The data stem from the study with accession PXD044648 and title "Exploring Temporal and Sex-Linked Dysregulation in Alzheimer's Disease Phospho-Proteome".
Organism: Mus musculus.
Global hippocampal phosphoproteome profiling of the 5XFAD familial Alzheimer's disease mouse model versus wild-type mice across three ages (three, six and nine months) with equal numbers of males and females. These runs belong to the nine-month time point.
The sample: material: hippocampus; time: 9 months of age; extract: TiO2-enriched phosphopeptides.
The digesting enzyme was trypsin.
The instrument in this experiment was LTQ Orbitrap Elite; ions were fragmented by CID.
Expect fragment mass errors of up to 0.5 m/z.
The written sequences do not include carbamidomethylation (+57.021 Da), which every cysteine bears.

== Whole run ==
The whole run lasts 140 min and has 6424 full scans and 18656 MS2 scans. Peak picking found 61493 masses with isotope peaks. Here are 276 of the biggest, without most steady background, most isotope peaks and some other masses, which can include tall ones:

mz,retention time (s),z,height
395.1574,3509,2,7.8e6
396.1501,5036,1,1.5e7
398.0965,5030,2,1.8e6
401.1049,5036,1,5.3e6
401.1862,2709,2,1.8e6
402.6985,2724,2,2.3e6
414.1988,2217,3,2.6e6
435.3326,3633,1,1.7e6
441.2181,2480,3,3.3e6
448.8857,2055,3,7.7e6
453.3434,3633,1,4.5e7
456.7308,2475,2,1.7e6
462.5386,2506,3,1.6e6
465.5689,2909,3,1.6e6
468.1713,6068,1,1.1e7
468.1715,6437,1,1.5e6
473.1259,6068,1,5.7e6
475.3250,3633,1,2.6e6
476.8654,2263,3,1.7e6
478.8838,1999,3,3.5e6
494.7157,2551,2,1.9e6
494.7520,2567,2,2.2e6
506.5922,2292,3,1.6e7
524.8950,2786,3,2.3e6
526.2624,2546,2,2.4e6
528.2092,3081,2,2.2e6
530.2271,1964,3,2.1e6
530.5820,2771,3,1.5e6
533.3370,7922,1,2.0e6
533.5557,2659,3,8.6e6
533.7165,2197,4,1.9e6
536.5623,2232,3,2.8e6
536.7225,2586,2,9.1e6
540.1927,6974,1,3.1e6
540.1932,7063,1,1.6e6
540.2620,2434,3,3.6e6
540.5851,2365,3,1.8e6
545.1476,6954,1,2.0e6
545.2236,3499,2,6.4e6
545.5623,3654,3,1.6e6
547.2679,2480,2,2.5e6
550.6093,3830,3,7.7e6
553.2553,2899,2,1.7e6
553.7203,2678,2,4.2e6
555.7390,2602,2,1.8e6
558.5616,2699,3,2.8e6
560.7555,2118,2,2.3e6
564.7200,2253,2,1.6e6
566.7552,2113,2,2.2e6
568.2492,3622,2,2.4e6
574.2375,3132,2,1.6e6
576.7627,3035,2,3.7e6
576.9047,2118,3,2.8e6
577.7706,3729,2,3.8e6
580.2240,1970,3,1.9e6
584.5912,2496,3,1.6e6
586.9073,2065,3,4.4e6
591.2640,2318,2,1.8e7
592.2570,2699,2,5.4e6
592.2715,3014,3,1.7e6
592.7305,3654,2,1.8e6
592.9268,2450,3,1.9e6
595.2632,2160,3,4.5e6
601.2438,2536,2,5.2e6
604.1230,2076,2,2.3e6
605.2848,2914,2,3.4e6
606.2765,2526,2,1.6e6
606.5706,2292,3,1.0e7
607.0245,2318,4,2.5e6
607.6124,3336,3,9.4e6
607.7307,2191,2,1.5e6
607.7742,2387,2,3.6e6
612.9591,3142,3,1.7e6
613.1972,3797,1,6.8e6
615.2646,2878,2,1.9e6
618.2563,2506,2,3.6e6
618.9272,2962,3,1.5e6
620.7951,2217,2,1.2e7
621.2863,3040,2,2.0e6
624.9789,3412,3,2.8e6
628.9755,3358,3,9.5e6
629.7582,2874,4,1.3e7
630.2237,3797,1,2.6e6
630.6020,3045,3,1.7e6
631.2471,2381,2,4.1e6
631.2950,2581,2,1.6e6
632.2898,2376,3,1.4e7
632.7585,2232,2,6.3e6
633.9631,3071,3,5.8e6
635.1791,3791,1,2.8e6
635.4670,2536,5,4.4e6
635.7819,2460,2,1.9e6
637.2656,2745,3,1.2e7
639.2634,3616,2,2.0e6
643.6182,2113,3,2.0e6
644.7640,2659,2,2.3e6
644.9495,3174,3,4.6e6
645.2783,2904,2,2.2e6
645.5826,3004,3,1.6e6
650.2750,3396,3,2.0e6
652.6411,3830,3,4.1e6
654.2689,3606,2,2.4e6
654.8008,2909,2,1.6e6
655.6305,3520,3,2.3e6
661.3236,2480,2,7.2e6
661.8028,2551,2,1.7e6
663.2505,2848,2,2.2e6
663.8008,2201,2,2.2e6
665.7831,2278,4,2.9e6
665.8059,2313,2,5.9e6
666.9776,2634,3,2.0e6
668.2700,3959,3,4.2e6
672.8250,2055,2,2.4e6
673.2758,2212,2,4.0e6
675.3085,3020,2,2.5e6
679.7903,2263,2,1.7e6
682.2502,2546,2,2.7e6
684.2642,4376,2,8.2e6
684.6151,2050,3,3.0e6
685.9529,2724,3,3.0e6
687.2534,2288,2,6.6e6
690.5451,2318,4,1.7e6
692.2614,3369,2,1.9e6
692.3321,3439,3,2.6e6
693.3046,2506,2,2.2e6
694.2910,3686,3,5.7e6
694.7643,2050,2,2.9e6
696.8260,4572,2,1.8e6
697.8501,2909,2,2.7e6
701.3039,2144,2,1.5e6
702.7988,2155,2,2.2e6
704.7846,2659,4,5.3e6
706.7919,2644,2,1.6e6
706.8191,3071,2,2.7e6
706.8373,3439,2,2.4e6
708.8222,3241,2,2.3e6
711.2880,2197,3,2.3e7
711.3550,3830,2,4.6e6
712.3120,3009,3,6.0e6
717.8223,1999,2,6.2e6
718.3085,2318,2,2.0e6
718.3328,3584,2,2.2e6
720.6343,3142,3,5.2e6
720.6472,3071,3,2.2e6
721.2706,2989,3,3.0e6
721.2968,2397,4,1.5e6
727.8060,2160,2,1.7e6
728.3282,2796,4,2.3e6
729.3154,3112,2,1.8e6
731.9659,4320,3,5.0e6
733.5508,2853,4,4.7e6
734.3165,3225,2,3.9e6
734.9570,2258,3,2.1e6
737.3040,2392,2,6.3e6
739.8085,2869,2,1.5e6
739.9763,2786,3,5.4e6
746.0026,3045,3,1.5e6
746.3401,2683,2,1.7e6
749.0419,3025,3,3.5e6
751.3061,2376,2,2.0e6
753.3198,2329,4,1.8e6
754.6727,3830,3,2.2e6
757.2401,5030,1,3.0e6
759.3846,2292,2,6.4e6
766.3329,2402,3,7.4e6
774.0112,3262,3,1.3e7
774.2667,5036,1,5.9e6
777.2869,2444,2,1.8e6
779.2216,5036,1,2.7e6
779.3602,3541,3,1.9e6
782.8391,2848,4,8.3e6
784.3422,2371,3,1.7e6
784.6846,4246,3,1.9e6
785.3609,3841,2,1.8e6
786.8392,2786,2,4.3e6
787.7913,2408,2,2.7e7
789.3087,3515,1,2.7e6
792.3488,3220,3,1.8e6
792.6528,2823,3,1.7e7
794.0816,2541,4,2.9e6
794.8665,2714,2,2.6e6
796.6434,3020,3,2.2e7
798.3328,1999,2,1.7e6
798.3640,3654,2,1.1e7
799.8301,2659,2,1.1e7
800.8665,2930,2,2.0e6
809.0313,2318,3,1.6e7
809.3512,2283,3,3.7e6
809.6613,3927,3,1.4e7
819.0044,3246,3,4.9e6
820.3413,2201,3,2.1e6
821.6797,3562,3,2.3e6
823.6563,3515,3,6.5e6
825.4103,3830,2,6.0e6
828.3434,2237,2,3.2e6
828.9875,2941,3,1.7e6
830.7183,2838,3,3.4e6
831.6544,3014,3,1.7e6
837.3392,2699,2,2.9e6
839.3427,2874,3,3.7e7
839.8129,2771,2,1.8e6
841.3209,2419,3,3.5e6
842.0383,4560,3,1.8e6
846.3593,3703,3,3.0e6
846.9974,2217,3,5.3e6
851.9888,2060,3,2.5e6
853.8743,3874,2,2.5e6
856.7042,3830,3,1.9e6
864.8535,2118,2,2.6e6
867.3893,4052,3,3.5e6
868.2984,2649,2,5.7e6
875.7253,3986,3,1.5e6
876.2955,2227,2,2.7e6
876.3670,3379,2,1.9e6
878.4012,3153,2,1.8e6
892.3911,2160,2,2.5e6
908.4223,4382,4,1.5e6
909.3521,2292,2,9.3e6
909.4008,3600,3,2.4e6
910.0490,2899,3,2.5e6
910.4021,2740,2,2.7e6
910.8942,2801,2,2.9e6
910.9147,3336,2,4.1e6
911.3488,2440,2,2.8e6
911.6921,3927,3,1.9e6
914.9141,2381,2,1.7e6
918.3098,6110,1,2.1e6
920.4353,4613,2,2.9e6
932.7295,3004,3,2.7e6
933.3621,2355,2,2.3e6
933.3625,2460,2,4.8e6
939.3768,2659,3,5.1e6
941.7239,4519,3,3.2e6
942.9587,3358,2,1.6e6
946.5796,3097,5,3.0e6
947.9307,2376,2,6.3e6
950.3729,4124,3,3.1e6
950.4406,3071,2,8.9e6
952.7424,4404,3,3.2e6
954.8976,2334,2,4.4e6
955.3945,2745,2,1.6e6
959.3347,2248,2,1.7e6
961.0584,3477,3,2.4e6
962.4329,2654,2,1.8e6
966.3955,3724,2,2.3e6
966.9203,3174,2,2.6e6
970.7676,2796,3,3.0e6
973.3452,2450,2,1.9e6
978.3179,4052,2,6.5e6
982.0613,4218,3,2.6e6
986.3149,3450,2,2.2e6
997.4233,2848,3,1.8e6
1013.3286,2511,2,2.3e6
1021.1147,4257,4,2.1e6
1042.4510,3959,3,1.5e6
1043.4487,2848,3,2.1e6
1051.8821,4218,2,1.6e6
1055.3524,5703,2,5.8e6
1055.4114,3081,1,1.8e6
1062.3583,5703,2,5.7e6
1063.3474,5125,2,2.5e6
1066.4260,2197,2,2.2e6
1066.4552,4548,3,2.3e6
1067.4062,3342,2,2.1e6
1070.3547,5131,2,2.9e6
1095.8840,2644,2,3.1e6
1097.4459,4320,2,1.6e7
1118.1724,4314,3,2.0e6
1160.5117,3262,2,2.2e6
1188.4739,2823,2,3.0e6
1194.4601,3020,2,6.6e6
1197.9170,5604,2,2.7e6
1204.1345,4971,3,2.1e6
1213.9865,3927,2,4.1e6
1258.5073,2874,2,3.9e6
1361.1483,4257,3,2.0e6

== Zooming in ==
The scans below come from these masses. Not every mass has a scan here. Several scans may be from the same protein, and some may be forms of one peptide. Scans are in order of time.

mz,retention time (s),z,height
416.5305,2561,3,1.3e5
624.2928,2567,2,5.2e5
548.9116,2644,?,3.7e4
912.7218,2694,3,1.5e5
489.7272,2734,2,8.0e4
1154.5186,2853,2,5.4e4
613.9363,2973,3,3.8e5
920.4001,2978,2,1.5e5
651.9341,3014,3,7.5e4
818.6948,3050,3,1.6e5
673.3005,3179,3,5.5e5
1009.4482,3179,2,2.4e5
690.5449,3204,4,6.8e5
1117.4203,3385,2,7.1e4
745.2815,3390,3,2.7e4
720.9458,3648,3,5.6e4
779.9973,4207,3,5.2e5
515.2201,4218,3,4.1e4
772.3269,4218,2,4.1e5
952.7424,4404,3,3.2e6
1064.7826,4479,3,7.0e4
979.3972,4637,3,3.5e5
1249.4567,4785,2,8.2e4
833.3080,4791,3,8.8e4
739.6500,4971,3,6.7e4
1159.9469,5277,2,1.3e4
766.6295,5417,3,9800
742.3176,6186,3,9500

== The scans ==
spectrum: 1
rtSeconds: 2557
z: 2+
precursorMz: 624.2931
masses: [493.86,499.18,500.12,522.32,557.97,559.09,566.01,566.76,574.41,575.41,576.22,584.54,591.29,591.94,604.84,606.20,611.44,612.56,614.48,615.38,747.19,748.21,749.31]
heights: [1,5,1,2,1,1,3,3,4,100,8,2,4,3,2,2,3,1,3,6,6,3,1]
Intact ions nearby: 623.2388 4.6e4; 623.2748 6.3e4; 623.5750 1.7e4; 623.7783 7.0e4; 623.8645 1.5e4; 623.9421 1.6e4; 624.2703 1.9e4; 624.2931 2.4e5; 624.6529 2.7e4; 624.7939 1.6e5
Best hit: RS[+79.9663]YASETVVR
Confidence in the match: outside chance, 25%
Runners-up: RSYAS[+79.9663]ETVVR (outside chance, 15%); RSYASET[+79.9663]VVR (outside chance, 10%); RSY[+79.9663]ASETVVR (outside chance, 5%)
Localization is not certain.
From: Glial fibrillary acidic protein (Gfap, P03995), if the peptide is right
Fragment matches under the best match:
- 575.41: parent-H3PO4^2

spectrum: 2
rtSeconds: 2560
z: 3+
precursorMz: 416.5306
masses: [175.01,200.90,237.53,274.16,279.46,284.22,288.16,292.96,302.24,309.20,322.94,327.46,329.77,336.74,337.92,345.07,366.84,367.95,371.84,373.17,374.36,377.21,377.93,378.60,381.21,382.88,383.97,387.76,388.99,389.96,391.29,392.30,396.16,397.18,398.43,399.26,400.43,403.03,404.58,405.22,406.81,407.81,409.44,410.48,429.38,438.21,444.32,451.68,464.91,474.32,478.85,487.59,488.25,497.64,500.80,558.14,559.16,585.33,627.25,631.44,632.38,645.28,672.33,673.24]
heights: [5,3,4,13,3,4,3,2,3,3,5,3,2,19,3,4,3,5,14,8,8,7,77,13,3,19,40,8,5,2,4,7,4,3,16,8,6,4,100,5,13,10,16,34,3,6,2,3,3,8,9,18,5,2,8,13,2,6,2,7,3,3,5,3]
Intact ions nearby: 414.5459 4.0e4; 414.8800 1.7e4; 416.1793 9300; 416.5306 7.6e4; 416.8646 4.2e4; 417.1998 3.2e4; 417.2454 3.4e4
Best hit: RSYAS[+79.9663]ETVVR
Confidence in the match: uncertain, 55%
Runners-up: RS[+79.9663]YASETVVR (outside chance, 35%); RSY[+79.9663]ASETVVR (outside chance, 10%)
Localization is not certain.
From: Glial fibrillary acidic protein (Gfap, P03995)
Fragment matches under the best match:
- 175.01: y1
- 274.16: y2
- 373.17: y3
- 474.32: y4
- 645.28: b5
- 387.76: b6^2
- 487.59: b8^2
- 672.33: y6-H3PO4
- 336.74: y6-H3PO4^2
- 378.60: b6-H2O^2
- 478.85: b8-H2O^2
- 383.97: parent-H3PO4^3
- 410.48: parent-H2O^3
- 673.24: y6-H3PO4+i

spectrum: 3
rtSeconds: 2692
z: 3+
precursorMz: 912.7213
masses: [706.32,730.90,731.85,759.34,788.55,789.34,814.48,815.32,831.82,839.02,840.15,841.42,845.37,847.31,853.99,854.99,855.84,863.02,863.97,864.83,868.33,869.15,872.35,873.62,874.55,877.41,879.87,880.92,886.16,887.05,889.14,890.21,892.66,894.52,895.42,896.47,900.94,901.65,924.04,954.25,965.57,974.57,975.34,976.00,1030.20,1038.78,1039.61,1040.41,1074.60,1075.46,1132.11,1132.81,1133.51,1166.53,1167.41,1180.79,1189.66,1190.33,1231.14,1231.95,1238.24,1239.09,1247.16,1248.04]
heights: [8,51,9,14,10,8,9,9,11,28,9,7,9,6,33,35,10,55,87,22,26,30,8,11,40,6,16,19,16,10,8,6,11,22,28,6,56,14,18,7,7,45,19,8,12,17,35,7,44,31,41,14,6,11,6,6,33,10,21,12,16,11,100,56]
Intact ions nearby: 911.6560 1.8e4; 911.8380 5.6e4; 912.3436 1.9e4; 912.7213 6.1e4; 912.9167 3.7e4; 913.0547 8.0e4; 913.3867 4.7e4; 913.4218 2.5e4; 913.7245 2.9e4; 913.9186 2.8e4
Best hit: none found

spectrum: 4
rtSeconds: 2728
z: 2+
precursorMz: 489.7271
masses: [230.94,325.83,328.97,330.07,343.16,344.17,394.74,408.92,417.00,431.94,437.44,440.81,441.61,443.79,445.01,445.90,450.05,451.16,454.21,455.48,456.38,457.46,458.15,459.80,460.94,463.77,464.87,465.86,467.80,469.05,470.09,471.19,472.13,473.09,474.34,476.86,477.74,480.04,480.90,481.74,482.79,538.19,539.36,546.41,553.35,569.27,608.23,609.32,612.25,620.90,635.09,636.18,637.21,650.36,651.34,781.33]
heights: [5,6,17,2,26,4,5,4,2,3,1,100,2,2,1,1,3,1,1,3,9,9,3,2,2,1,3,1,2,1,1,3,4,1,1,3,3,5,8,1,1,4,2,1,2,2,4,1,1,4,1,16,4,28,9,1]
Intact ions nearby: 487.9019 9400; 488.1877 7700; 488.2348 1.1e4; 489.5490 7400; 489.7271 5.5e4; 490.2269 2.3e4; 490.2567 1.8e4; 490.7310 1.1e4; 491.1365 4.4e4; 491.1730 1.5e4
Best hit: M[+15.9949]T[+79.9663]PPLPAR
Confidence in the match: secure, 99%
From: Glial fibrillary acidic protein (Gfap, P03995)
Fragment matches:
- 343.16: y3
- 456.38: y4
- 650.36: y6
- 325.83: y6^2
- 328.97: b2
- 636.18: b5
- 230.94: b2-H3PO4
- 538.19: b5-H3PO4
- 608.23: a5
- 440.81: parent-H3PO4^2
- 480.90: parent-H2O^2
- 539.36: b5-H3PO4+i
- 637.21: b5+i
- 651.34: y6+i

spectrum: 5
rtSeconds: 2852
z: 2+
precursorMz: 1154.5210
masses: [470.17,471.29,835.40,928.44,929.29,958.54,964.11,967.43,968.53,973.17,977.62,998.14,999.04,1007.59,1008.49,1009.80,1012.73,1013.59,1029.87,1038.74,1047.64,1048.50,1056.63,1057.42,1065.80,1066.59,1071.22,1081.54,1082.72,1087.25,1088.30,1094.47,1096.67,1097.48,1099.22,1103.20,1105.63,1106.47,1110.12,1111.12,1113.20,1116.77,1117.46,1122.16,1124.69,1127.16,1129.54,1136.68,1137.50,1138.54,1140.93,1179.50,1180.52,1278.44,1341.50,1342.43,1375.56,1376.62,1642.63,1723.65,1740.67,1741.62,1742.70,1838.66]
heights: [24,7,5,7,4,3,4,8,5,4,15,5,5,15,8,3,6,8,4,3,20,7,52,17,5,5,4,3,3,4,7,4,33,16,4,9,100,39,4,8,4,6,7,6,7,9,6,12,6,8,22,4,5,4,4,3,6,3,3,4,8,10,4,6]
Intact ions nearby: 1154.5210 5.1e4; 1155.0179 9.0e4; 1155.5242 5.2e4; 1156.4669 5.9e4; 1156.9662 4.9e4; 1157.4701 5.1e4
Best hit: VPSAPGQES[+79.9663]PVPDTKST[+79.9663]PPTR
Confidence in the match: uncertain, 60%
Runners-up: VPSAPGQES[+79.9663]PVPDTKS[+79.9663]TPPTR (outside chance, 25%); VPSAPGQES[+79.9663]PVPDT[+79.9663]KSTPPTR (outside chance, 15%)
Localization is not certain.
From: Microtubule-associated protein 1A (Map1a, Q9QYR6)
Fragment matches under the best match:
- 470.17: y4
- 967.43: y8
- 1179.50: y10
- 1375.56: y12
- 977.62: y17^2
- 1056.63: y19^2
- 1129.54: b11
- 1341.50: b13
- 1081.54: y10-H3PO4
- 1180.52: y11-H3PO4
- 928.44: y17-H3PO4^2
- 964.11: y18-H3PO4^2
- 1007.59: y19-H3PO4^2
- 1047.64: y19-H2O^2
- 835.40: b9-H3PO4
- 1740.67: b17-H3PO4
- 1105.63: parent-H3PO4^2
- 471.29: y4+i
- 968.53: y8+i
- 1342.43: b13+i
- 1376.62: y12+i
- 1741.62: b17-H3PO4+i

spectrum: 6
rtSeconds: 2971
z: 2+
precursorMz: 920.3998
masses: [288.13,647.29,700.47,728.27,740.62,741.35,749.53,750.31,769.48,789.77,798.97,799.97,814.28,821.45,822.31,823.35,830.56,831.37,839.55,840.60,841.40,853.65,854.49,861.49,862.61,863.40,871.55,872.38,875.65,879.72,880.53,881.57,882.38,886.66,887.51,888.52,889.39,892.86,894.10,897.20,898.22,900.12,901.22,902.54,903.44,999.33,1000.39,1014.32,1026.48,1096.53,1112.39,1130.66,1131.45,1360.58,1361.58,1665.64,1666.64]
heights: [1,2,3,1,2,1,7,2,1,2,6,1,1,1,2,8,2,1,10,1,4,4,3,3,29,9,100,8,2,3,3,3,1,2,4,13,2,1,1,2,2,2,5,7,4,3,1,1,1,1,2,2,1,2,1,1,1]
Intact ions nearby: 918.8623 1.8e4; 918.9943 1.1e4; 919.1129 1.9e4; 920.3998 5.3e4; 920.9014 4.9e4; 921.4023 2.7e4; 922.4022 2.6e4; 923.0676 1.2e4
Best hit: NEVHTM[+15.9949]LGQS[+79.9663]TEEIR
Confidence in the match: probable, 85%
Runners-up: NEVHTM[+15.9949]LGQST[+79.9663]EEIR (outside chance, 10%)
Localization is not certain.
From: Apolipoprotein E (Apoe, P08226)
Fragment matches under the best match:
- 288.13: y2
- 647.29: y5
- 999.33: y8
- 1112.39: y9
- 749.53: y12^2
- 798.97: y13^2
- 841.40: b7
- 898.22: b8
- 1665.64: b14
- 901.22: y8-H3PO4
- 823.35: b7-H2O
- 880.53: b8-H2O
- 871.55: parent-H3PO4^2
- 1000.39: y8+i
- 1666.64: b14+i

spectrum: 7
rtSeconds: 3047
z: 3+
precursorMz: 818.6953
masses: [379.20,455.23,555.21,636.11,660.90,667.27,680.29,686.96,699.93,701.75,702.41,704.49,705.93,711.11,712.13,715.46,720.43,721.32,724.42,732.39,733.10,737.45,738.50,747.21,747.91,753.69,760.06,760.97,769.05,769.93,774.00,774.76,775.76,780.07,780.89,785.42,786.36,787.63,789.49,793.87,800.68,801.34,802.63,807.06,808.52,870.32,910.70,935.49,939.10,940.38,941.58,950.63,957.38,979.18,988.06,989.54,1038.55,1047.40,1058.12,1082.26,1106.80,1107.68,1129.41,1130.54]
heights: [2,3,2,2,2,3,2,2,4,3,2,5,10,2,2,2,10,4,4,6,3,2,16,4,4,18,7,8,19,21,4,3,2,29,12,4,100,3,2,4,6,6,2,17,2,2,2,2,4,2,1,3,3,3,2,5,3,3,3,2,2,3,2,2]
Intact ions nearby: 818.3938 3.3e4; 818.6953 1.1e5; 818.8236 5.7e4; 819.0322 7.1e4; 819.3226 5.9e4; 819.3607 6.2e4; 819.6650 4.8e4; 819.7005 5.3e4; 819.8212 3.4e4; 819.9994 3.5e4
Best hit: LQHTGPADDGATRS[+79.9663]PSIDS[+79.9663]IQK
Confidence in the match: uncertain, 45%
Runners-up: LQHTGPADDGATRSPS[+79.9663]IDS[+79.9663]IQK (outside chance, 30%); LQHTGPADDGATRS[+79.9663]PS[+79.9663]IDSIQK (outside chance, 10%)
Localization is not certain.
From: Plakophilin-4 (Pkp4, Q68FH0)
Fragment matches under the best match:
- 870.32: y7
- 1038.55: y19^2
- 738.50: y20^3
- 769.05: y14-H3PO4^2
- 939.10: y18-H3PO4^2
- 989.54: y19-H3PO4^2
- 1058.12: y20-H3PO4^2
- 705.93: y20-H3PO4^3
- 787.63: b16-H3PO4^2
- 786.36: parent-H3PO4^3

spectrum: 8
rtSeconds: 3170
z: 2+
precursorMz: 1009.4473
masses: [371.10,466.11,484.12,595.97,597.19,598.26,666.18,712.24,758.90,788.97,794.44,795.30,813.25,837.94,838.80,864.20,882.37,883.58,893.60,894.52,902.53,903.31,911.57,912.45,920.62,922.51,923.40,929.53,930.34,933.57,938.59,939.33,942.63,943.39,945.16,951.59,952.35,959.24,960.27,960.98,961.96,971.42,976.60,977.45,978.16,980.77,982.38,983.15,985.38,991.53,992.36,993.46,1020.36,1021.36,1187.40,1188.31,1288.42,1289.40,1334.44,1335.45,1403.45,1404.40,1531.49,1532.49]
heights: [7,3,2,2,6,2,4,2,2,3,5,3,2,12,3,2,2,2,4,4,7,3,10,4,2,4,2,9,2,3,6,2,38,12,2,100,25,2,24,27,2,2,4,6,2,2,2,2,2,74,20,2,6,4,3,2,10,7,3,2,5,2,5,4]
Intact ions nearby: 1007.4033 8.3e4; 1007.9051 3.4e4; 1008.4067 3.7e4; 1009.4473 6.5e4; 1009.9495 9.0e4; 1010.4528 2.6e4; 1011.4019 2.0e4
Best hit: ETISAIDTS[+79.9663]PKENT[+79.9663]PVR
Confidence in the match: probable, 85%
Runners-up: ETISAIDT[+79.9663]SPKENT[+79.9663]PVR (outside chance, 10%)
Localization is not certain.
From: Protein shisa-6 (Shisa6, Q3UH99)
Fragment matches under the best match:
- 371.10: y3
- 666.18: y5
- 1020.36: y8
- 1187.40: y9
- 1288.42: y10
- 1403.45: y11
- 758.90: y12^2
- 794.44: y13^2
- 837.94: y14^2
- 922.51: y8-H3PO4
- 788.97: y14-H3PO4^2
- 484.12: b5-H2O
- 597.19: b6-H2O
- 712.24: b7-H2O
- 1334.44: b12-H2O
- 960.27: parent-H3PO4^2
- 1021.36: y8+i
- 1188.31: y9+i
- 1289.40: y10+i
- 1404.40: y11+i

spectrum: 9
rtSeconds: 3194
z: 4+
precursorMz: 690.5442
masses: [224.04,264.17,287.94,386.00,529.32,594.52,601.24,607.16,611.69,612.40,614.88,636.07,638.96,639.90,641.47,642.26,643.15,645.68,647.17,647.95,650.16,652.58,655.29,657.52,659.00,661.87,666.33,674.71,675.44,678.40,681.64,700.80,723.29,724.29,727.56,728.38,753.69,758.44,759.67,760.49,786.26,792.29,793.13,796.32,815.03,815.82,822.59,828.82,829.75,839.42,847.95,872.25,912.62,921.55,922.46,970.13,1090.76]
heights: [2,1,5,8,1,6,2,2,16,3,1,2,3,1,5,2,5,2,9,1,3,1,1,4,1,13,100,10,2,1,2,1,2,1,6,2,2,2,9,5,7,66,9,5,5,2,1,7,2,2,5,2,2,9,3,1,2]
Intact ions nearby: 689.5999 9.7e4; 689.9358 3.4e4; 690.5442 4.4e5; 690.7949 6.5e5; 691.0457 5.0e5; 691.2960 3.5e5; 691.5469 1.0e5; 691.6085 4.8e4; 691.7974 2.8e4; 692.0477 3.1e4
Best hit: M[+15.9949]AS[+79.9663]PPPSGPPSAAHTPFHQS[+79.9663]PVEEK
Confidence in the match: favoured, 80%
Runners-up: M[+15.9949]AS[+79.9663]PPPSGPPSAAHT[+79.9663]PFHQSPVEEK (outside chance, 10%)
Localization is not certain.
From: Microtubule-associated protein 1A (Map1a, Q9QYR6)
Fragment matches under the best match:
- 921.55: y16^2
- 647.17: y17^3
- 792.29: y22^3
- 847.95: y23^3
- 386.00: b3
- 723.29: b8-H3PO4
- 815.03: b17-H3PO4^2
- 759.67: y22-H3PO4^3 or y21^3
- 666.33: parent-H3PO4^4
- 724.29: b8-H3PO4+i

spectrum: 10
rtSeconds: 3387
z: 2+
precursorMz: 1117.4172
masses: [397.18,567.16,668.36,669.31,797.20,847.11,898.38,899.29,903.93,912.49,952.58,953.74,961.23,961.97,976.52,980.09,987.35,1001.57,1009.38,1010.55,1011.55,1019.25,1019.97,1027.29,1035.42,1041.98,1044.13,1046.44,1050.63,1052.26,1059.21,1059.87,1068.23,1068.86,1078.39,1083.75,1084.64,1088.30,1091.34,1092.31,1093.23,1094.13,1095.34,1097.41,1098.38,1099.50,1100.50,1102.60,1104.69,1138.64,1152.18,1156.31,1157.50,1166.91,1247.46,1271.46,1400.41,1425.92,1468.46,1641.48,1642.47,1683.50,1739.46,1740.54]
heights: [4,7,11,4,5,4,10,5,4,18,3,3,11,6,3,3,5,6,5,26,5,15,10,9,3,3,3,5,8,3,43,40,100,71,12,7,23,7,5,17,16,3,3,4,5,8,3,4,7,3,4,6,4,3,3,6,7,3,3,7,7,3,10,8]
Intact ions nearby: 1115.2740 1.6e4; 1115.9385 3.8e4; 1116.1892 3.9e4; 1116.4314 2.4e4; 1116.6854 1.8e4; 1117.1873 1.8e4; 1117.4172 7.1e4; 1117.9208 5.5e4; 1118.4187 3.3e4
Best hit: LTS[+79.9663]IGS[+79.9663]DEDEETETYQEK
Confidence in the match: probable, 90%
Runners-up: LT[+79.9663]SIGS[+79.9663]DEDEETETYQEK (outside chance, 5%)
Localization is not certain.
From: Solute carrier family 12 member 6 (Slc12a6, Q924N4)
Fragment matches under the best match:
- 567.16: y4
- 668.36: y5
- 797.20: y6
- 898.38: y7
- 1027.29: y8
- 1156.31: y9
- 1271.46: y10
- 1400.41: y11
- 1739.46: y14
- 1078.39: b9
- 1009.38: y8-H2O
- 1641.48: y14-H3PO4
- 961.23: y16-H3PO4^2
- 397.18: b4-H3PO4
- 1468.46: b13-H3PO4
- 1010.55: y16^2 or y8-NH3
- 1068.23: parent-H3PO4^2
- 669.31: y5+i
- 899.29: y7+i
- 1157.50: y9+i
- 1642.47: y14-H3PO4+i
- 1740.54: y14+i

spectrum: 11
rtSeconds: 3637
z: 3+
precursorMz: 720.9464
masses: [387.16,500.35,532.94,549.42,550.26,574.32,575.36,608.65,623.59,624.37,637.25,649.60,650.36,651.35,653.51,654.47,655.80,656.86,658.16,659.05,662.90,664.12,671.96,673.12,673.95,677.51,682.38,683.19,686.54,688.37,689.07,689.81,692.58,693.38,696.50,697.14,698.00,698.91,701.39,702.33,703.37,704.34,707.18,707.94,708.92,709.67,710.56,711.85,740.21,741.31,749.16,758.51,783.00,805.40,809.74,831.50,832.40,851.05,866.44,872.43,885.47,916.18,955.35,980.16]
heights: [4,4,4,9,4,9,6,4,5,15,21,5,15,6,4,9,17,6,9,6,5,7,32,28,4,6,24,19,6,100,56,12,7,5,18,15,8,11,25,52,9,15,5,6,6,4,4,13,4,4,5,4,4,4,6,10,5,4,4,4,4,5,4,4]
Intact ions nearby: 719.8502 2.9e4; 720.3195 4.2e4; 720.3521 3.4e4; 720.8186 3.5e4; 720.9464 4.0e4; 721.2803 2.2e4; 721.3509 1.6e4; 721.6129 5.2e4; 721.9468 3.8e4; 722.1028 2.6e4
Best hit: GFKS[+79.9663]PPCEDFS[+79.9663]VTGESEK
Confidence in the match: probable, 95%
From: Microtubule-associated protein 1A (Map1a, Q9QYR6)
Fragment matches:
- 549.42: y5
- 650.36: y6
- 654.47: y11^2
- 831.50: y14^2
- 702.33: y17^3
- 885.47: b8-H3PO4
- 574.32: b10-H3PO4^2
- 658.16: b11-H3PO4^2
- 851.05: b15-H3PO4^2
- 688.37: parent-H3PO4^3
- 550.26: y5+i
- 651.35: y6+i

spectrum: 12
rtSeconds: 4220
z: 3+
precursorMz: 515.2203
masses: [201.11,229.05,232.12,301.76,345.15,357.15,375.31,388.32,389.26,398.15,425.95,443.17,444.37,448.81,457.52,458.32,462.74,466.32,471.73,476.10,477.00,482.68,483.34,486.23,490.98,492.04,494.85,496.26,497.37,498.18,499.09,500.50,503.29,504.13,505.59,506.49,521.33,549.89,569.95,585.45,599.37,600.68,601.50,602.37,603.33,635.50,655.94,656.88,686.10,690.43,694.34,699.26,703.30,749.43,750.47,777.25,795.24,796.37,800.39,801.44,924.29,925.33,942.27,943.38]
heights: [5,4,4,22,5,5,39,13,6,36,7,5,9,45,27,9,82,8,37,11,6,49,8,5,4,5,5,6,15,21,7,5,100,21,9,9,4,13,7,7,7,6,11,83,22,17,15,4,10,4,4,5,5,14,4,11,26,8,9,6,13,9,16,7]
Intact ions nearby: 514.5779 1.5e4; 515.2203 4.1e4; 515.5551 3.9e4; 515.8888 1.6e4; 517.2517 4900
Best hit: [-17.0265]-QHSY[+79.9663]DTFVDLQK
Confidence in the match: probable, 90%
Runners-up: [-17.0265]-QHS[+79.9663]YDTFVDLQK (outside chance, 5%)
Localization is not certain.
From: Glutamate receptor ionotropic, NMDA 2B (Grin2b, Q01097)
Fragment matches under the best match:
- 388.32: y3
- 503.29: y4
- 602.37: y5
- 301.76: y5^2
- 749.43: y6
- 375.31: y6^2
- 425.95: y7^2
- 483.34: y8^2
- 795.24: b6
- 398.15: b6^2
- 942.27: b7
- 471.73: b7^2
- 521.33: b8^2
- 635.50: b10^2
- 699.26: b11^2
- 486.23: y4-NH3
- 232.12: b2-NH3
- 777.25: b6-H2O
- 924.29: b7-H2O
- 462.74: b7-H2O^2
- 504.13: y4+i
- 603.33: y5+i
- 750.47: y6+i
- 796.37: b6+i
- 925.33: b7-H2O+i
- 943.38: b7+i

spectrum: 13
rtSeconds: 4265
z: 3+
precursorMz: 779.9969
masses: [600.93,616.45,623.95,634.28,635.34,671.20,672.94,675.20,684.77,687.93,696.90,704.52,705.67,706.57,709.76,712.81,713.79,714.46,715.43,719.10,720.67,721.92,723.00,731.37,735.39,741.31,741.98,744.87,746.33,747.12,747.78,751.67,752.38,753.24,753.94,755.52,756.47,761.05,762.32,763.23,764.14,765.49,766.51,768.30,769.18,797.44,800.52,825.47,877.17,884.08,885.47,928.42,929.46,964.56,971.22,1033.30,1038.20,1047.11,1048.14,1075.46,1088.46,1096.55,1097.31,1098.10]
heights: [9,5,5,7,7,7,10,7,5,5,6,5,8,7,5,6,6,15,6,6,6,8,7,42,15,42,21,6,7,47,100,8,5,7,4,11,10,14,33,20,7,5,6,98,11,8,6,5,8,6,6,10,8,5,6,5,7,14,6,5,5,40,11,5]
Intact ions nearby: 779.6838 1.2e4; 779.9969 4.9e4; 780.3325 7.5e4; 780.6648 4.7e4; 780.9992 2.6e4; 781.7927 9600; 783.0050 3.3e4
Best hit: VAELEEEQSQGSSSYS[+79.9663]DWVK
Confidence in the match: uncertain, 40%
Runners-up: VAELEEEQS[+79.9663]QGSSSYSDWVK (outside chance, 15%); VAELEEEQSQGS[+79.9663]SSYSDWVK (outside chance, 10%); VAELEEEQSQGSSS[+79.9663]YSDWVK (outside chance, 10%)
Localization is not certain.
From: Microtubule-associated protein 1A (Map1a, Q9QYR6), if the peptide is right
Fragment matches under the best match:
- 714.46: y5
- 877.17: y6
- 705.67: y12^2
- 671.20: b6
- 928.42: b8
- 600.93: b11^2
- 731.37: b14^2
- 1047.11: b18^2
- 1096.55: b19^2
- 616.45: y5-H3PO4
- 761.05: y13-H2O^2
- 747.78: parent-H3PO4^3
- 715.43: y5+i

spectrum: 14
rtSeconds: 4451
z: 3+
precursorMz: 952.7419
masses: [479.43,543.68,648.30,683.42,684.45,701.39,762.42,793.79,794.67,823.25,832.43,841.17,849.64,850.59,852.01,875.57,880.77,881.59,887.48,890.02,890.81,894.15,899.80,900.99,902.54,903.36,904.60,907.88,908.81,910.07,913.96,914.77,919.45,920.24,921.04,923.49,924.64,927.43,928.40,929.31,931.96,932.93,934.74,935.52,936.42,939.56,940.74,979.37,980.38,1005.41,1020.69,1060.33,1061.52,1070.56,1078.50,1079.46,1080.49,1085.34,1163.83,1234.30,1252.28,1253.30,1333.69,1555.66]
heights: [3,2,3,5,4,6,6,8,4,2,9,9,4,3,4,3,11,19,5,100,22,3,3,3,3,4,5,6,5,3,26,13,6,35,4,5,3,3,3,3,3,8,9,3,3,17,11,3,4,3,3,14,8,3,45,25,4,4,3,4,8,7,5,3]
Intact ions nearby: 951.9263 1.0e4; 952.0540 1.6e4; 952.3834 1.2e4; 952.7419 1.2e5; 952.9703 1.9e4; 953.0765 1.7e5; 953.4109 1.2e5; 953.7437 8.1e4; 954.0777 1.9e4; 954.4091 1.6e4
Best hit: TEATQGLDYVPSAGTIS[+79.9663]PTSS[+79.9663]LEEDK
Confidence in the match: uncertain, 40%
Runners-up: TEATQGLDYVPSAGTIS[+79.9663]PTS[+79.9663]SLEEDK (outside chance, 25%); TEATQGLDYVPSAGT[+79.9663]ISPTSS[+79.9663]LEEDK (outside chance, 10%); TEATQGLDYVPSAGT[+79.9663]ISPTS[+79.9663]SLEEDK (outside chance, 5%)
Localization is not certain.
From: Microtubule-associated protein 1A (Map1a, Q9QYR6), if the peptide is right
Fragment matches under the best match:
- 887.48: y7
- 1085.34: y9
- 1252.28: y10
- 762.42: y13^2
- 890.02: y16^2
- 939.56: y17^2
- 701.39: b7
- 979.37: b9
- 1333.69: b13
- 934.74: b18^2
- 832.43: y15-H2O^2
- 880.77: y16-H2O^2
- 1060.33: b10-H2O
- 793.79: b16-H2O^2
- 841.17: y16-H3PO4^2 or y15^2
- 1078.50: b10 or y19^2
- 920.24: parent-H3PO4^3
- 1253.30: y10+i

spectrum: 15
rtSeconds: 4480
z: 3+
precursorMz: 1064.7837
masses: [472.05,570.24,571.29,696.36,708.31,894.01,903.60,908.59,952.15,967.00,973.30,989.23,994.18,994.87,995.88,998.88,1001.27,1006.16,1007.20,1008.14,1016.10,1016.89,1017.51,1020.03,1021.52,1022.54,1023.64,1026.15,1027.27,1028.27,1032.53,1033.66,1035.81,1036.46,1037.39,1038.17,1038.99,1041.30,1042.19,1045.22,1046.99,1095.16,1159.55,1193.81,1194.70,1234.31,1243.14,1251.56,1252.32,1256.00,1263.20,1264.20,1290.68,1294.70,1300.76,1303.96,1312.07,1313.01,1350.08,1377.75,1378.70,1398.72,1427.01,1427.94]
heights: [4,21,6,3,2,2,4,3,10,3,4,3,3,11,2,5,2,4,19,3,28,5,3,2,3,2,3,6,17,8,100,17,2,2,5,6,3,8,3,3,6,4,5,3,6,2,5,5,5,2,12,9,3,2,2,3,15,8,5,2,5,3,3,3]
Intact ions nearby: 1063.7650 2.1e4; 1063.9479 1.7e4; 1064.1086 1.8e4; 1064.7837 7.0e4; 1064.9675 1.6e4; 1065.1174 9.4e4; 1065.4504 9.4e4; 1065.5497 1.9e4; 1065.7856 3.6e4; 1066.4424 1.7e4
Best hit: LPEGPVDS[+79.9663]EDEEEEEEEIDRTDPLQGR
Confidence in the match: probable, 90%
From: Rap guanine nucleotide exchange factor (GEF) 6 (Rapgef6, Q5NCJ1)
Fragment matches:
- 570.24: y5
- 908.59: y15^2
- 1095.16: y18^2
- 1159.55: y19^2
- 1243.14: y20^2
- 1398.72: y23^2
- 952.15: y24^3
- 994.87: y25^3
- 1027.27: y26^3
- 708.31: b7
- 1312.07: b22^2
- 1251.56: y21-H3PO4^2
- 1021.52: b10-H3PO4
- 1263.20: b22-H3PO4^2
- 1032.53: parent-H3PO4^3
- 571.29: y5+i
- 1022.54: b10-H3PO4+i

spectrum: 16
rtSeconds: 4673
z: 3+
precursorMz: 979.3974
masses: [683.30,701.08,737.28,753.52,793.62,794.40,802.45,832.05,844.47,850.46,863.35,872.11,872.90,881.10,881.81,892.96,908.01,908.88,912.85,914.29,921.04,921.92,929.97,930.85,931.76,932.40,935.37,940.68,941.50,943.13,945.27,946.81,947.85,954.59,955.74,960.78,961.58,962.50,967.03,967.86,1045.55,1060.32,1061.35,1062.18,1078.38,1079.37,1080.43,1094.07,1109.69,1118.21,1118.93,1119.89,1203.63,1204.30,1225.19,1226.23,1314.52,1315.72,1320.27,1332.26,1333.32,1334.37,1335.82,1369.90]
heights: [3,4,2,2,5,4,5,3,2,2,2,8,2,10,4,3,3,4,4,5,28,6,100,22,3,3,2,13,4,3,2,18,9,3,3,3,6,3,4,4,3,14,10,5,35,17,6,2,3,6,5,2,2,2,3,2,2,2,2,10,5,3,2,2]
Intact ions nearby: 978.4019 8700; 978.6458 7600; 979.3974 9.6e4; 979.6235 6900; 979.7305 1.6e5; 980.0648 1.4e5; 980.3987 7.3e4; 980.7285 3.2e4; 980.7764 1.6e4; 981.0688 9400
Best hit: TEATQGLDYVPSAGTIS[+79.9663]PTS[+79.9663]S[+79.9663]LEEDK
Confidence in the match: uncertain, 40%
Runners-up: TEATQGLDYVPSAGT[+79.9663]IS[+79.9663]PTSS[+79.9663]LEEDK (outside chance, 15%); TEATQGLDYVPSAGTIS[+79.9663]PT[+79.9663]SS[+79.9663]LEEDK (outside chance, 15%)
Localization is not certain.
From: Microtubule-associated protein 1A (Map1a, Q9QYR6), if the peptide is right
Fragment matches under the best match:
- 1332.26: y10
- 929.97: y16^2
- 1078.38: b10
- 872.11: y15-H2O^2
- 881.10: y15^2 or y16-H3PO4^2
- 921.04: y16-H2O^2 or y16-NH3^2
- 946.81: parent-H3PO4^3
- 1079.37: b10+i
- 1333.32: y10+i

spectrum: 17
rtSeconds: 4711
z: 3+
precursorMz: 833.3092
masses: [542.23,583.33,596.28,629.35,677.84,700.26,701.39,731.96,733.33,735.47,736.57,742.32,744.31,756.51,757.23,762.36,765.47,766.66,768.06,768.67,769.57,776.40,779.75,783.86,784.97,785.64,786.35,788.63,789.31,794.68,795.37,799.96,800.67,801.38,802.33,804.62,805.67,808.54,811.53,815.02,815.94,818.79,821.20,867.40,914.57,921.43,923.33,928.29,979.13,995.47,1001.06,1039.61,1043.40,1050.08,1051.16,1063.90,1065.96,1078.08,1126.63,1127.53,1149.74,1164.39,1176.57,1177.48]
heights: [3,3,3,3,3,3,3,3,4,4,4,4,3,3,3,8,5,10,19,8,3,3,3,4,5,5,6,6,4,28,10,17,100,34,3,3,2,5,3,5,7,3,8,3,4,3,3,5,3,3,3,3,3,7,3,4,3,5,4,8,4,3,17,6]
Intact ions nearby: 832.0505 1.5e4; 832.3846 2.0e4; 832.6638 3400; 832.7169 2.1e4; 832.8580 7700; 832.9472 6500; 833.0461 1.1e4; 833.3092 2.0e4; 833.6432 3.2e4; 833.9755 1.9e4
Best hit: VAELEEEQS[+79.9663]QGS[+79.9663]SSYS[+79.9663]DWVK
Confidence in the match: outside chance, 15%
Runners-up: VAELEEEQSQGS[+79.9663]S[+79.9663]SYS[+79.9663]DWVK (outside chance, 15%); VAELEEEQSQGS[+79.9663]SS[+79.9663]YS[+79.9663]DWVK (outside chance, 10%); VAELEEEQS[+79.9663]QGSS[+79.9663]SYS[+79.9663]DWVK (outside chance, 10%)
Localization is not certain.
From: Microtubule-associated protein 1A (Map1a, Q9QYR6), if the peptide is right
Fragment matches under the best match:
- 542.23: b5
- 928.29: b8
- 768.06: b13^2
- 1176.57: b19^2
- 762.36: b14-H3PO4^2
- 1127.53: b19-H3PO4^2
- 800.67: parent-H3PO4^3

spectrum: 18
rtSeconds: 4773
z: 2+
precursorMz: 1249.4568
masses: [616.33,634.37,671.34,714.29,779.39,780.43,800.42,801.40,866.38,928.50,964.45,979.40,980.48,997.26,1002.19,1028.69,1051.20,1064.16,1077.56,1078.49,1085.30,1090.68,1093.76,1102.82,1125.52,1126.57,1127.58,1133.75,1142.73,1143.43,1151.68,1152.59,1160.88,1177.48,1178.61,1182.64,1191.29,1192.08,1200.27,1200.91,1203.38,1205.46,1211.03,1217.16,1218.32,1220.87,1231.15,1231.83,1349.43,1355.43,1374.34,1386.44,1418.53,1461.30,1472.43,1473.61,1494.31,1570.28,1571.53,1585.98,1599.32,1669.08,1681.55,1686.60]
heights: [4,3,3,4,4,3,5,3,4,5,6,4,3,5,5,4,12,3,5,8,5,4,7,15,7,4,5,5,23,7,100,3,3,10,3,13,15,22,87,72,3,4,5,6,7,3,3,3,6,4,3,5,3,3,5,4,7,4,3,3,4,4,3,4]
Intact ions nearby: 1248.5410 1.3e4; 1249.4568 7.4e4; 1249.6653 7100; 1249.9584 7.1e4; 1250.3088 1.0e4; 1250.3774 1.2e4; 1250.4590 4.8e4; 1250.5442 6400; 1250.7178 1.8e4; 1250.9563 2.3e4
Best hit: VAELEEEQS[+79.9663]QGS[+79.9663]SSYS[+79.9663]DWVK
Confidence in the match: uncertain, 40%
Runners-up: VAELEEEQS[+79.9663]QGSS[+79.9663]SYS[+79.9663]DWVK (outside chance, 30%); VAELEEEQS[+79.9663]QGS[+79.9663]SS[+79.9663]YSDWVK (outside chance, 5%); VAELEEEQSQGS[+79.9663]S[+79.9663]SYS[+79.9663]DWVK (outside chance, 5%)
Localization is not certain.
From: Microtubule-associated protein 1A (Map1a, Q9QYR6), if the peptide is right
Fragment matches under the best match:
- 714.29: y5
- 964.45: y7
- 1051.20: y8
- 1218.32: y9
- 1570.28: y12
- 671.34: b6
- 800.42: b7
- 928.50: b8
- 616.33: y5-H3PO4
- 779.39: y6-H3PO4
- 866.38: y7-H3PO4
- 1177.48: y10-H3PO4
- 1386.44: y11-NH3
- 1472.43: y12-H3PO4
- 1681.55: y13-NH3
- 997.26: b9-H3PO4
- 1078.49: b9-NH3
- 1125.52: b10-H3PO4
- 1205.46: b10-H2O
- 1182.64: b11-H3PO4
- 1349.43: b12-H3PO4
- 1686.60: b15-H3PO4
- 1191.29: y19-H2O^2 or y19-NH3^2
- 1200.27: parent-H3PO4^2
- 801.40: b7+i
- 1126.57: b10-H3PO4+i
- 1178.61: y10-H3PO4+i
- 1473.61: y12-H3PO4+i

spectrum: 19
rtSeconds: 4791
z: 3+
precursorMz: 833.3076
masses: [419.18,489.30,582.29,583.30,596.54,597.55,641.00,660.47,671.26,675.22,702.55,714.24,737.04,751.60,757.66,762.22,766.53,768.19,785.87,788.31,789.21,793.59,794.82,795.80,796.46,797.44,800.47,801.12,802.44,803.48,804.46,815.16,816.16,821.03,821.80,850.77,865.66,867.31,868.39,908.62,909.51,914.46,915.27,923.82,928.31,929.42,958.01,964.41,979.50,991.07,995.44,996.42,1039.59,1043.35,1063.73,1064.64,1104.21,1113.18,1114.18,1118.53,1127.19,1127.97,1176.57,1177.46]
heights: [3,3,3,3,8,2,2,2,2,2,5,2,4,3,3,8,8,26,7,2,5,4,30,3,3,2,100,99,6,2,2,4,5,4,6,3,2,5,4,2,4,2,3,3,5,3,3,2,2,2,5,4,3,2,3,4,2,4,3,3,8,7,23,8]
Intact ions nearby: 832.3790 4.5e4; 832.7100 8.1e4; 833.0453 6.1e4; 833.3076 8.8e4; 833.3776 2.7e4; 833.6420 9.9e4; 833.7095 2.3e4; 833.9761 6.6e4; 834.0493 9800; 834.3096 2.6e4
Best hit: VAELEEEQS[+79.9663]QGS[+79.9663]SSYS[+79.9663]DWVK
Confidence in the match: uncertain, 40%
Runners-up: VAELEEEQS[+79.9663]QGSS[+79.9663]SYS[+79.9663]DWVK (outside chance, 15%); VAELEEEQS[+79.9663]QGS[+79.9663]SS[+79.9663]YSDWVK (outside chance, 15%); VAELEEEQS[+79.9663]QGSS[+79.9663]S[+79.9663]YSDWVK (outside chance, 5%)
Localization is not certain.
From: Microtubule-associated protein 1A (Map1a, Q9QYR6), if the peptide is right
Fragment matches under the best match:
- 714.24: y5
- 964.41: y7
- 785.87: y12^2
- 1043.35: y16^2
- 671.26: b6
- 928.31: b8
- 768.19: b13^2
- 1127.19: b18^2
- 1176.57: b19^2
- 801.12: parent-H3PO4^3
- 929.42: b8+i

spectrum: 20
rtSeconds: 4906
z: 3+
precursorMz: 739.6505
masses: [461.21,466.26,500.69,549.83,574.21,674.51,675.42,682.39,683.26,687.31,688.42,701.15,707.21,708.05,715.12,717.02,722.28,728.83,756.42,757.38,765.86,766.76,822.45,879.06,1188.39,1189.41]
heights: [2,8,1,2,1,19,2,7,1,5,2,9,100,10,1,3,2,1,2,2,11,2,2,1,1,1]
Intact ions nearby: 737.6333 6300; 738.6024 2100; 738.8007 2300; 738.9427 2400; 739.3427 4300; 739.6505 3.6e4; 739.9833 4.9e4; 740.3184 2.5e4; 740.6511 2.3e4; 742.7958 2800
Best hit: SPFEIIS[+79.9663]PPAS[+79.9663]PPEM[+15.9949]TGQR
Confidence in the match: probable, 85%
From: Microtubule-associated protein 1A (Map1a, Q9QYR6)
Fragment matches:
- 466.26: y8^2
- 682.39: y12^2
- 765.86: y13^2
- 687.31: b6
- 717.02: y13-H3PO4^2
- 707.21: parent-H3PO4^3
- 688.42: b6+i

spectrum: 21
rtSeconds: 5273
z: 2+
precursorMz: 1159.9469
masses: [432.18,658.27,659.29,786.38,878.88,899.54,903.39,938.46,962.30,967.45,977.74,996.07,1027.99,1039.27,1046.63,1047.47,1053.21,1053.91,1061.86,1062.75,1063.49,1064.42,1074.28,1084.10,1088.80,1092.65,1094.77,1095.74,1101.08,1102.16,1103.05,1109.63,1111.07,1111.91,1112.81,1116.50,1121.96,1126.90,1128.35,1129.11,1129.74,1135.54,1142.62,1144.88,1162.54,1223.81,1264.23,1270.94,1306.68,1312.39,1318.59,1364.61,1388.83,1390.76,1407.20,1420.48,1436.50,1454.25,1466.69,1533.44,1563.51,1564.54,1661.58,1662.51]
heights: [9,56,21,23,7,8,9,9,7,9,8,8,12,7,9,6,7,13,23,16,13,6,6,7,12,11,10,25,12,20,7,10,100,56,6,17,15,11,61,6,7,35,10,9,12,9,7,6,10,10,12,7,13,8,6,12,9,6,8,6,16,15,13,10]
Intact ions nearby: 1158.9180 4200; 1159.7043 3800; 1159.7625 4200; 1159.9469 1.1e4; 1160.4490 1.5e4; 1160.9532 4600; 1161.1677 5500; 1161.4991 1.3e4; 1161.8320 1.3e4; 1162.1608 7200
Best hit: LS[+79.9663]DCSDY[+79.9663]SGQFLQPEAWR
Confidence in the match: outside chance, 30%
Runners-up: LS[+79.9663]DCS[+79.9663]DYSGQFLQPEAWR (outside chance, 30%); LS[+79.9663]DCSDYS[+79.9663]GQFLQPEAWR (outside chance, 15%); LSDCS[+79.9663]DY[+79.9663]SGQFLQPEAWR (outside chance, 10%)
Localization is not certain.
From: Voltage-dependent calcium channel gamma-7 subunit (Cacng7, P62956)
Fragment matches under the best match:
- 432.18: y3
- 658.27: y5
- 786.38: y6
- 899.54: y7
- 1046.63: y8
- 1318.59: y11
- 962.30: y15^2
- 1420.48: b11
- 1533.44: b12
- 1661.58: b13
- 903.39: b7-H3PO4
- 1563.51: b13-H3PO4
- 1111.07: parent-H3PO4^2
- 659.29: y5+i
- 1564.54: b13-H3PO4+i
- 1662.51: b13+i

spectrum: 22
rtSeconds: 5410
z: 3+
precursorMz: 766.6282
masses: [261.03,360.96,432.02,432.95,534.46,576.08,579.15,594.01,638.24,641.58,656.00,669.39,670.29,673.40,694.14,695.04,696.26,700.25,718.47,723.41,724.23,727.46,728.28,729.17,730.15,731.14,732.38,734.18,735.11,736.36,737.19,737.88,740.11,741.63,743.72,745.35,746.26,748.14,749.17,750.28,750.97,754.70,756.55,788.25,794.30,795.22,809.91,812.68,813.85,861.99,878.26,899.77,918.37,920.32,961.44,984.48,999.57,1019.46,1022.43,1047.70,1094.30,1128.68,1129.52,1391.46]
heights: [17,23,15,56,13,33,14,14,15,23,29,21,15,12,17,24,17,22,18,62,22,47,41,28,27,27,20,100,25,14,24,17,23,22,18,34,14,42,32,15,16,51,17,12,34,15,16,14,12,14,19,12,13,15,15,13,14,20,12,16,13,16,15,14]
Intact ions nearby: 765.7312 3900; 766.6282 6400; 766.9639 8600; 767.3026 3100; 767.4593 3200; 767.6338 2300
Best hit: S[+79.9663]PESLSS[+79.9663]PAMEDLAM[+15.9949]EWGGK
Confidence in the match: uncertain, 45%
Runners-up: S[+79.9663]PESLS[+79.9663]SPAMEDLAM[+15.9949]EWGGK (outside chance, 15%); SPES[+79.9663]LSS[+79.9663]PAMEDLAM[+15.9949]EWGGK (outside chance, 10%); S[+79.9663]PES[+79.9663]LSSPAMEDLAM[+15.9949]EWGGK (outside chance, 10%)
Localization is not certain.
From: Microtubule-associated protein 1A (Map1a, Q9QYR6), if the peptide is right
Fragment matches under the best match:
- 261.03: y3
- 723.41: y6
- 794.30: y7
- 1022.43: y9
- 594.01: b5
- 1391.46: b12
- 788.25: b14^2
- 861.99: b15^2
- 1019.46: b17^2
- 1047.70: b18^2
- 918.37: b9-H3PO4
- 743.72: b13-H2O^2
- 576.08: y5 or y10^2
- 734.18: parent-H3PO4^3
- 724.23: y6+i
- 795.22: y7+i

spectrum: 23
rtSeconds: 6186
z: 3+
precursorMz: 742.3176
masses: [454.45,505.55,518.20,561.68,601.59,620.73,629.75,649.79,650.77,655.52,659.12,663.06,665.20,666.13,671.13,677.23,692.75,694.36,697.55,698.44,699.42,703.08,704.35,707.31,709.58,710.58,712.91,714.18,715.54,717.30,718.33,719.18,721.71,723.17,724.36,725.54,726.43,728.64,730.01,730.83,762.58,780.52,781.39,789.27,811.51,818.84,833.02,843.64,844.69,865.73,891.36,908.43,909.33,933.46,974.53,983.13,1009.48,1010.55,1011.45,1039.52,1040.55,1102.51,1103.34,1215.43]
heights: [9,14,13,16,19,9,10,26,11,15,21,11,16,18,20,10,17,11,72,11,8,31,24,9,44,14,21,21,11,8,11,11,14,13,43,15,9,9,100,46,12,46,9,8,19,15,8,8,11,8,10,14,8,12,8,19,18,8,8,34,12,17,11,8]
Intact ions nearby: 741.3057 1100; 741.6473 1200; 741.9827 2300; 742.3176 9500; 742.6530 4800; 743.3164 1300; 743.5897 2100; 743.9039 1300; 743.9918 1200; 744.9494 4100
Best hit: ELALS[+79.9663]S[+79.9663]PEDLTQDFEELK picked at isotope +1
Confidence in the match: favoured, 80%
From: Microtubule-associated protein 1A (Map1a, Q9QYR6), if the peptide is right
Fragment matches:
- 518.20: y4
- 908.43: y7
- 1009.48: y8
- 505.55: y8^2
- 1102.51: b9
- 1215.43: b10
- 659.12: b11^2
- 1039.52: b17^2
- 780.52: y6 or b13^2
- 709.58: parent-H3PO4^3
- 909.33: y7+i
- 1010.55: y8+i
- 1103.34: b9+i

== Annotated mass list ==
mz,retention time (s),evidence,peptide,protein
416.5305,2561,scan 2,RSYAS[+79.9663]ETVVR (site uncertain),Gfap
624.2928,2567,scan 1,RS[+79.9663]YASETVVR (only a guess),"Gfap, if the peptide is right"
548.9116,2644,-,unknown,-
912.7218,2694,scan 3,unknown,-
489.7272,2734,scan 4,M[+15.9949]T[+79.9663]PPLPAR,Gfap
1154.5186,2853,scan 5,VPSAPGQES[+79.9663]PVPDTKST[+79.9663]PPTR (site uncertain),Map1a
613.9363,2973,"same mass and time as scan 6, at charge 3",NEVHTM[+15.9949]LGQS[+79.9663]TEEIR (site uncertain),Apoe
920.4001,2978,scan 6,NEVHTM[+15.9949]LGQS[+79.9663]TEEIR (site uncertain),Apoe
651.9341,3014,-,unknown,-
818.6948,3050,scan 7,LQHTGPADDGATRS[+79.9663]PSIDS[+79.9663]IQK (site uncertain),Pkp4
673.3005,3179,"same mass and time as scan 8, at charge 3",ETISAIDTS[+79.9663]PKENT[+79.9663]PVR (site uncertain),Shisa6
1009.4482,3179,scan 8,ETISAIDTS[+79.9663]PKENT[+79.9663]PVR (site uncertain),Shisa6
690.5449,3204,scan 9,M[+15.9949]AS[+79.9663]PPPSGPPSAAHTPFHQS[+79.9663]PVEEK (site uncertain),Map1a
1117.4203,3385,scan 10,LTS[+79.9663]IGS[+79.9663]DEDEETETYQEK (site uncertain),Slc12a6
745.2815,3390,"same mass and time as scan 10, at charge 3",LTS[+79.9663]IGS[+79.9663]DEDEETETYQEK (site uncertain),Slc12a6
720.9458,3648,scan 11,GFKS[+79.9663]PPCEDFS[+79.9663]VTGESEK,Map1a
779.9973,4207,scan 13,VAELEEEQSQGSSSYS[+79.9663]DWVK (only a guess),"Map1a, if the peptide is right"
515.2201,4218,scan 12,[-17.0265]-QHSY[+79.9663]DTFVDLQK (site uncertain),Grin2b
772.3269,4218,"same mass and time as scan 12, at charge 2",[-17.0265]-QHSY[+79.9663]DTFVDLQK (site uncertain),Grin2b
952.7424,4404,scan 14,TEATQGLDYVPSAGTIS[+79.9663]PTSS[+79.9663]LEEDK (only a guess),"Map1a, if the peptide is right"
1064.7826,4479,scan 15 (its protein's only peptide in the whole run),LPEGPVDS[+79.9663]EDEEEEEEEIDRTDPLQGR,Rapgef6 (rests on one peptide)
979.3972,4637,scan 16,TEATQGLDYVPSAGTIS[+79.9663]PTS[+79.9663]S[+79.9663]LEEDK (only a guess),"Map1a, if the peptide is right"
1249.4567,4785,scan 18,VAELEEEQS[+79.9663]QGS[+79.9663]SSYS[+79.9663]DWVK (only a guess),"Map1a, if the peptide is right"
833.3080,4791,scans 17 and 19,VAELEEEQS[+79.9663]QGS[+79.9663]SSYS[+79.9663]DWVK (only a guess),"Map1a, if the peptide is right"
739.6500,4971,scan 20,SPFEIIS[+79.9663]PPAS[+79.9663]PPEM[+15.9949]TGQR,Map1a
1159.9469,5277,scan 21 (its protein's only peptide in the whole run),LS[+79.9663]DCSDY[+79.9663]SGQFLQPEAWR (site uncertain),Cacng7 (rests on one peptide)
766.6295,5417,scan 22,S[+79.9663]PESLSS[+79.9663]PAMEDLAM[+15.9949]EWGGK (only a guess),"Map1a, if the peptide is right"
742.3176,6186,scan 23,ELALS[+79.9663]S[+79.9663]PEDLTQDFEELK picked at isotope +1 (uncertain),"Map1a, if the peptide is right"

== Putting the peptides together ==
- Scans 2 and 4: 2 peptides of Glial fibrillary acidic protein (Gfap, P03995). These scans cover residues 11-20 and 39-46 of its 430 residues. Scan 1 may belong here too.
- Scans 5, 9, 11 and 20: 4 peptides of Microtubule-associated protein 1A (Map1a, Q9QYR6). These scans cover residues 905-922, 989-1013 and 1762-1801 of its 2776 residues. Scans 13, 14, 16, 17, 18, 19, 22 and 23 may belong here too.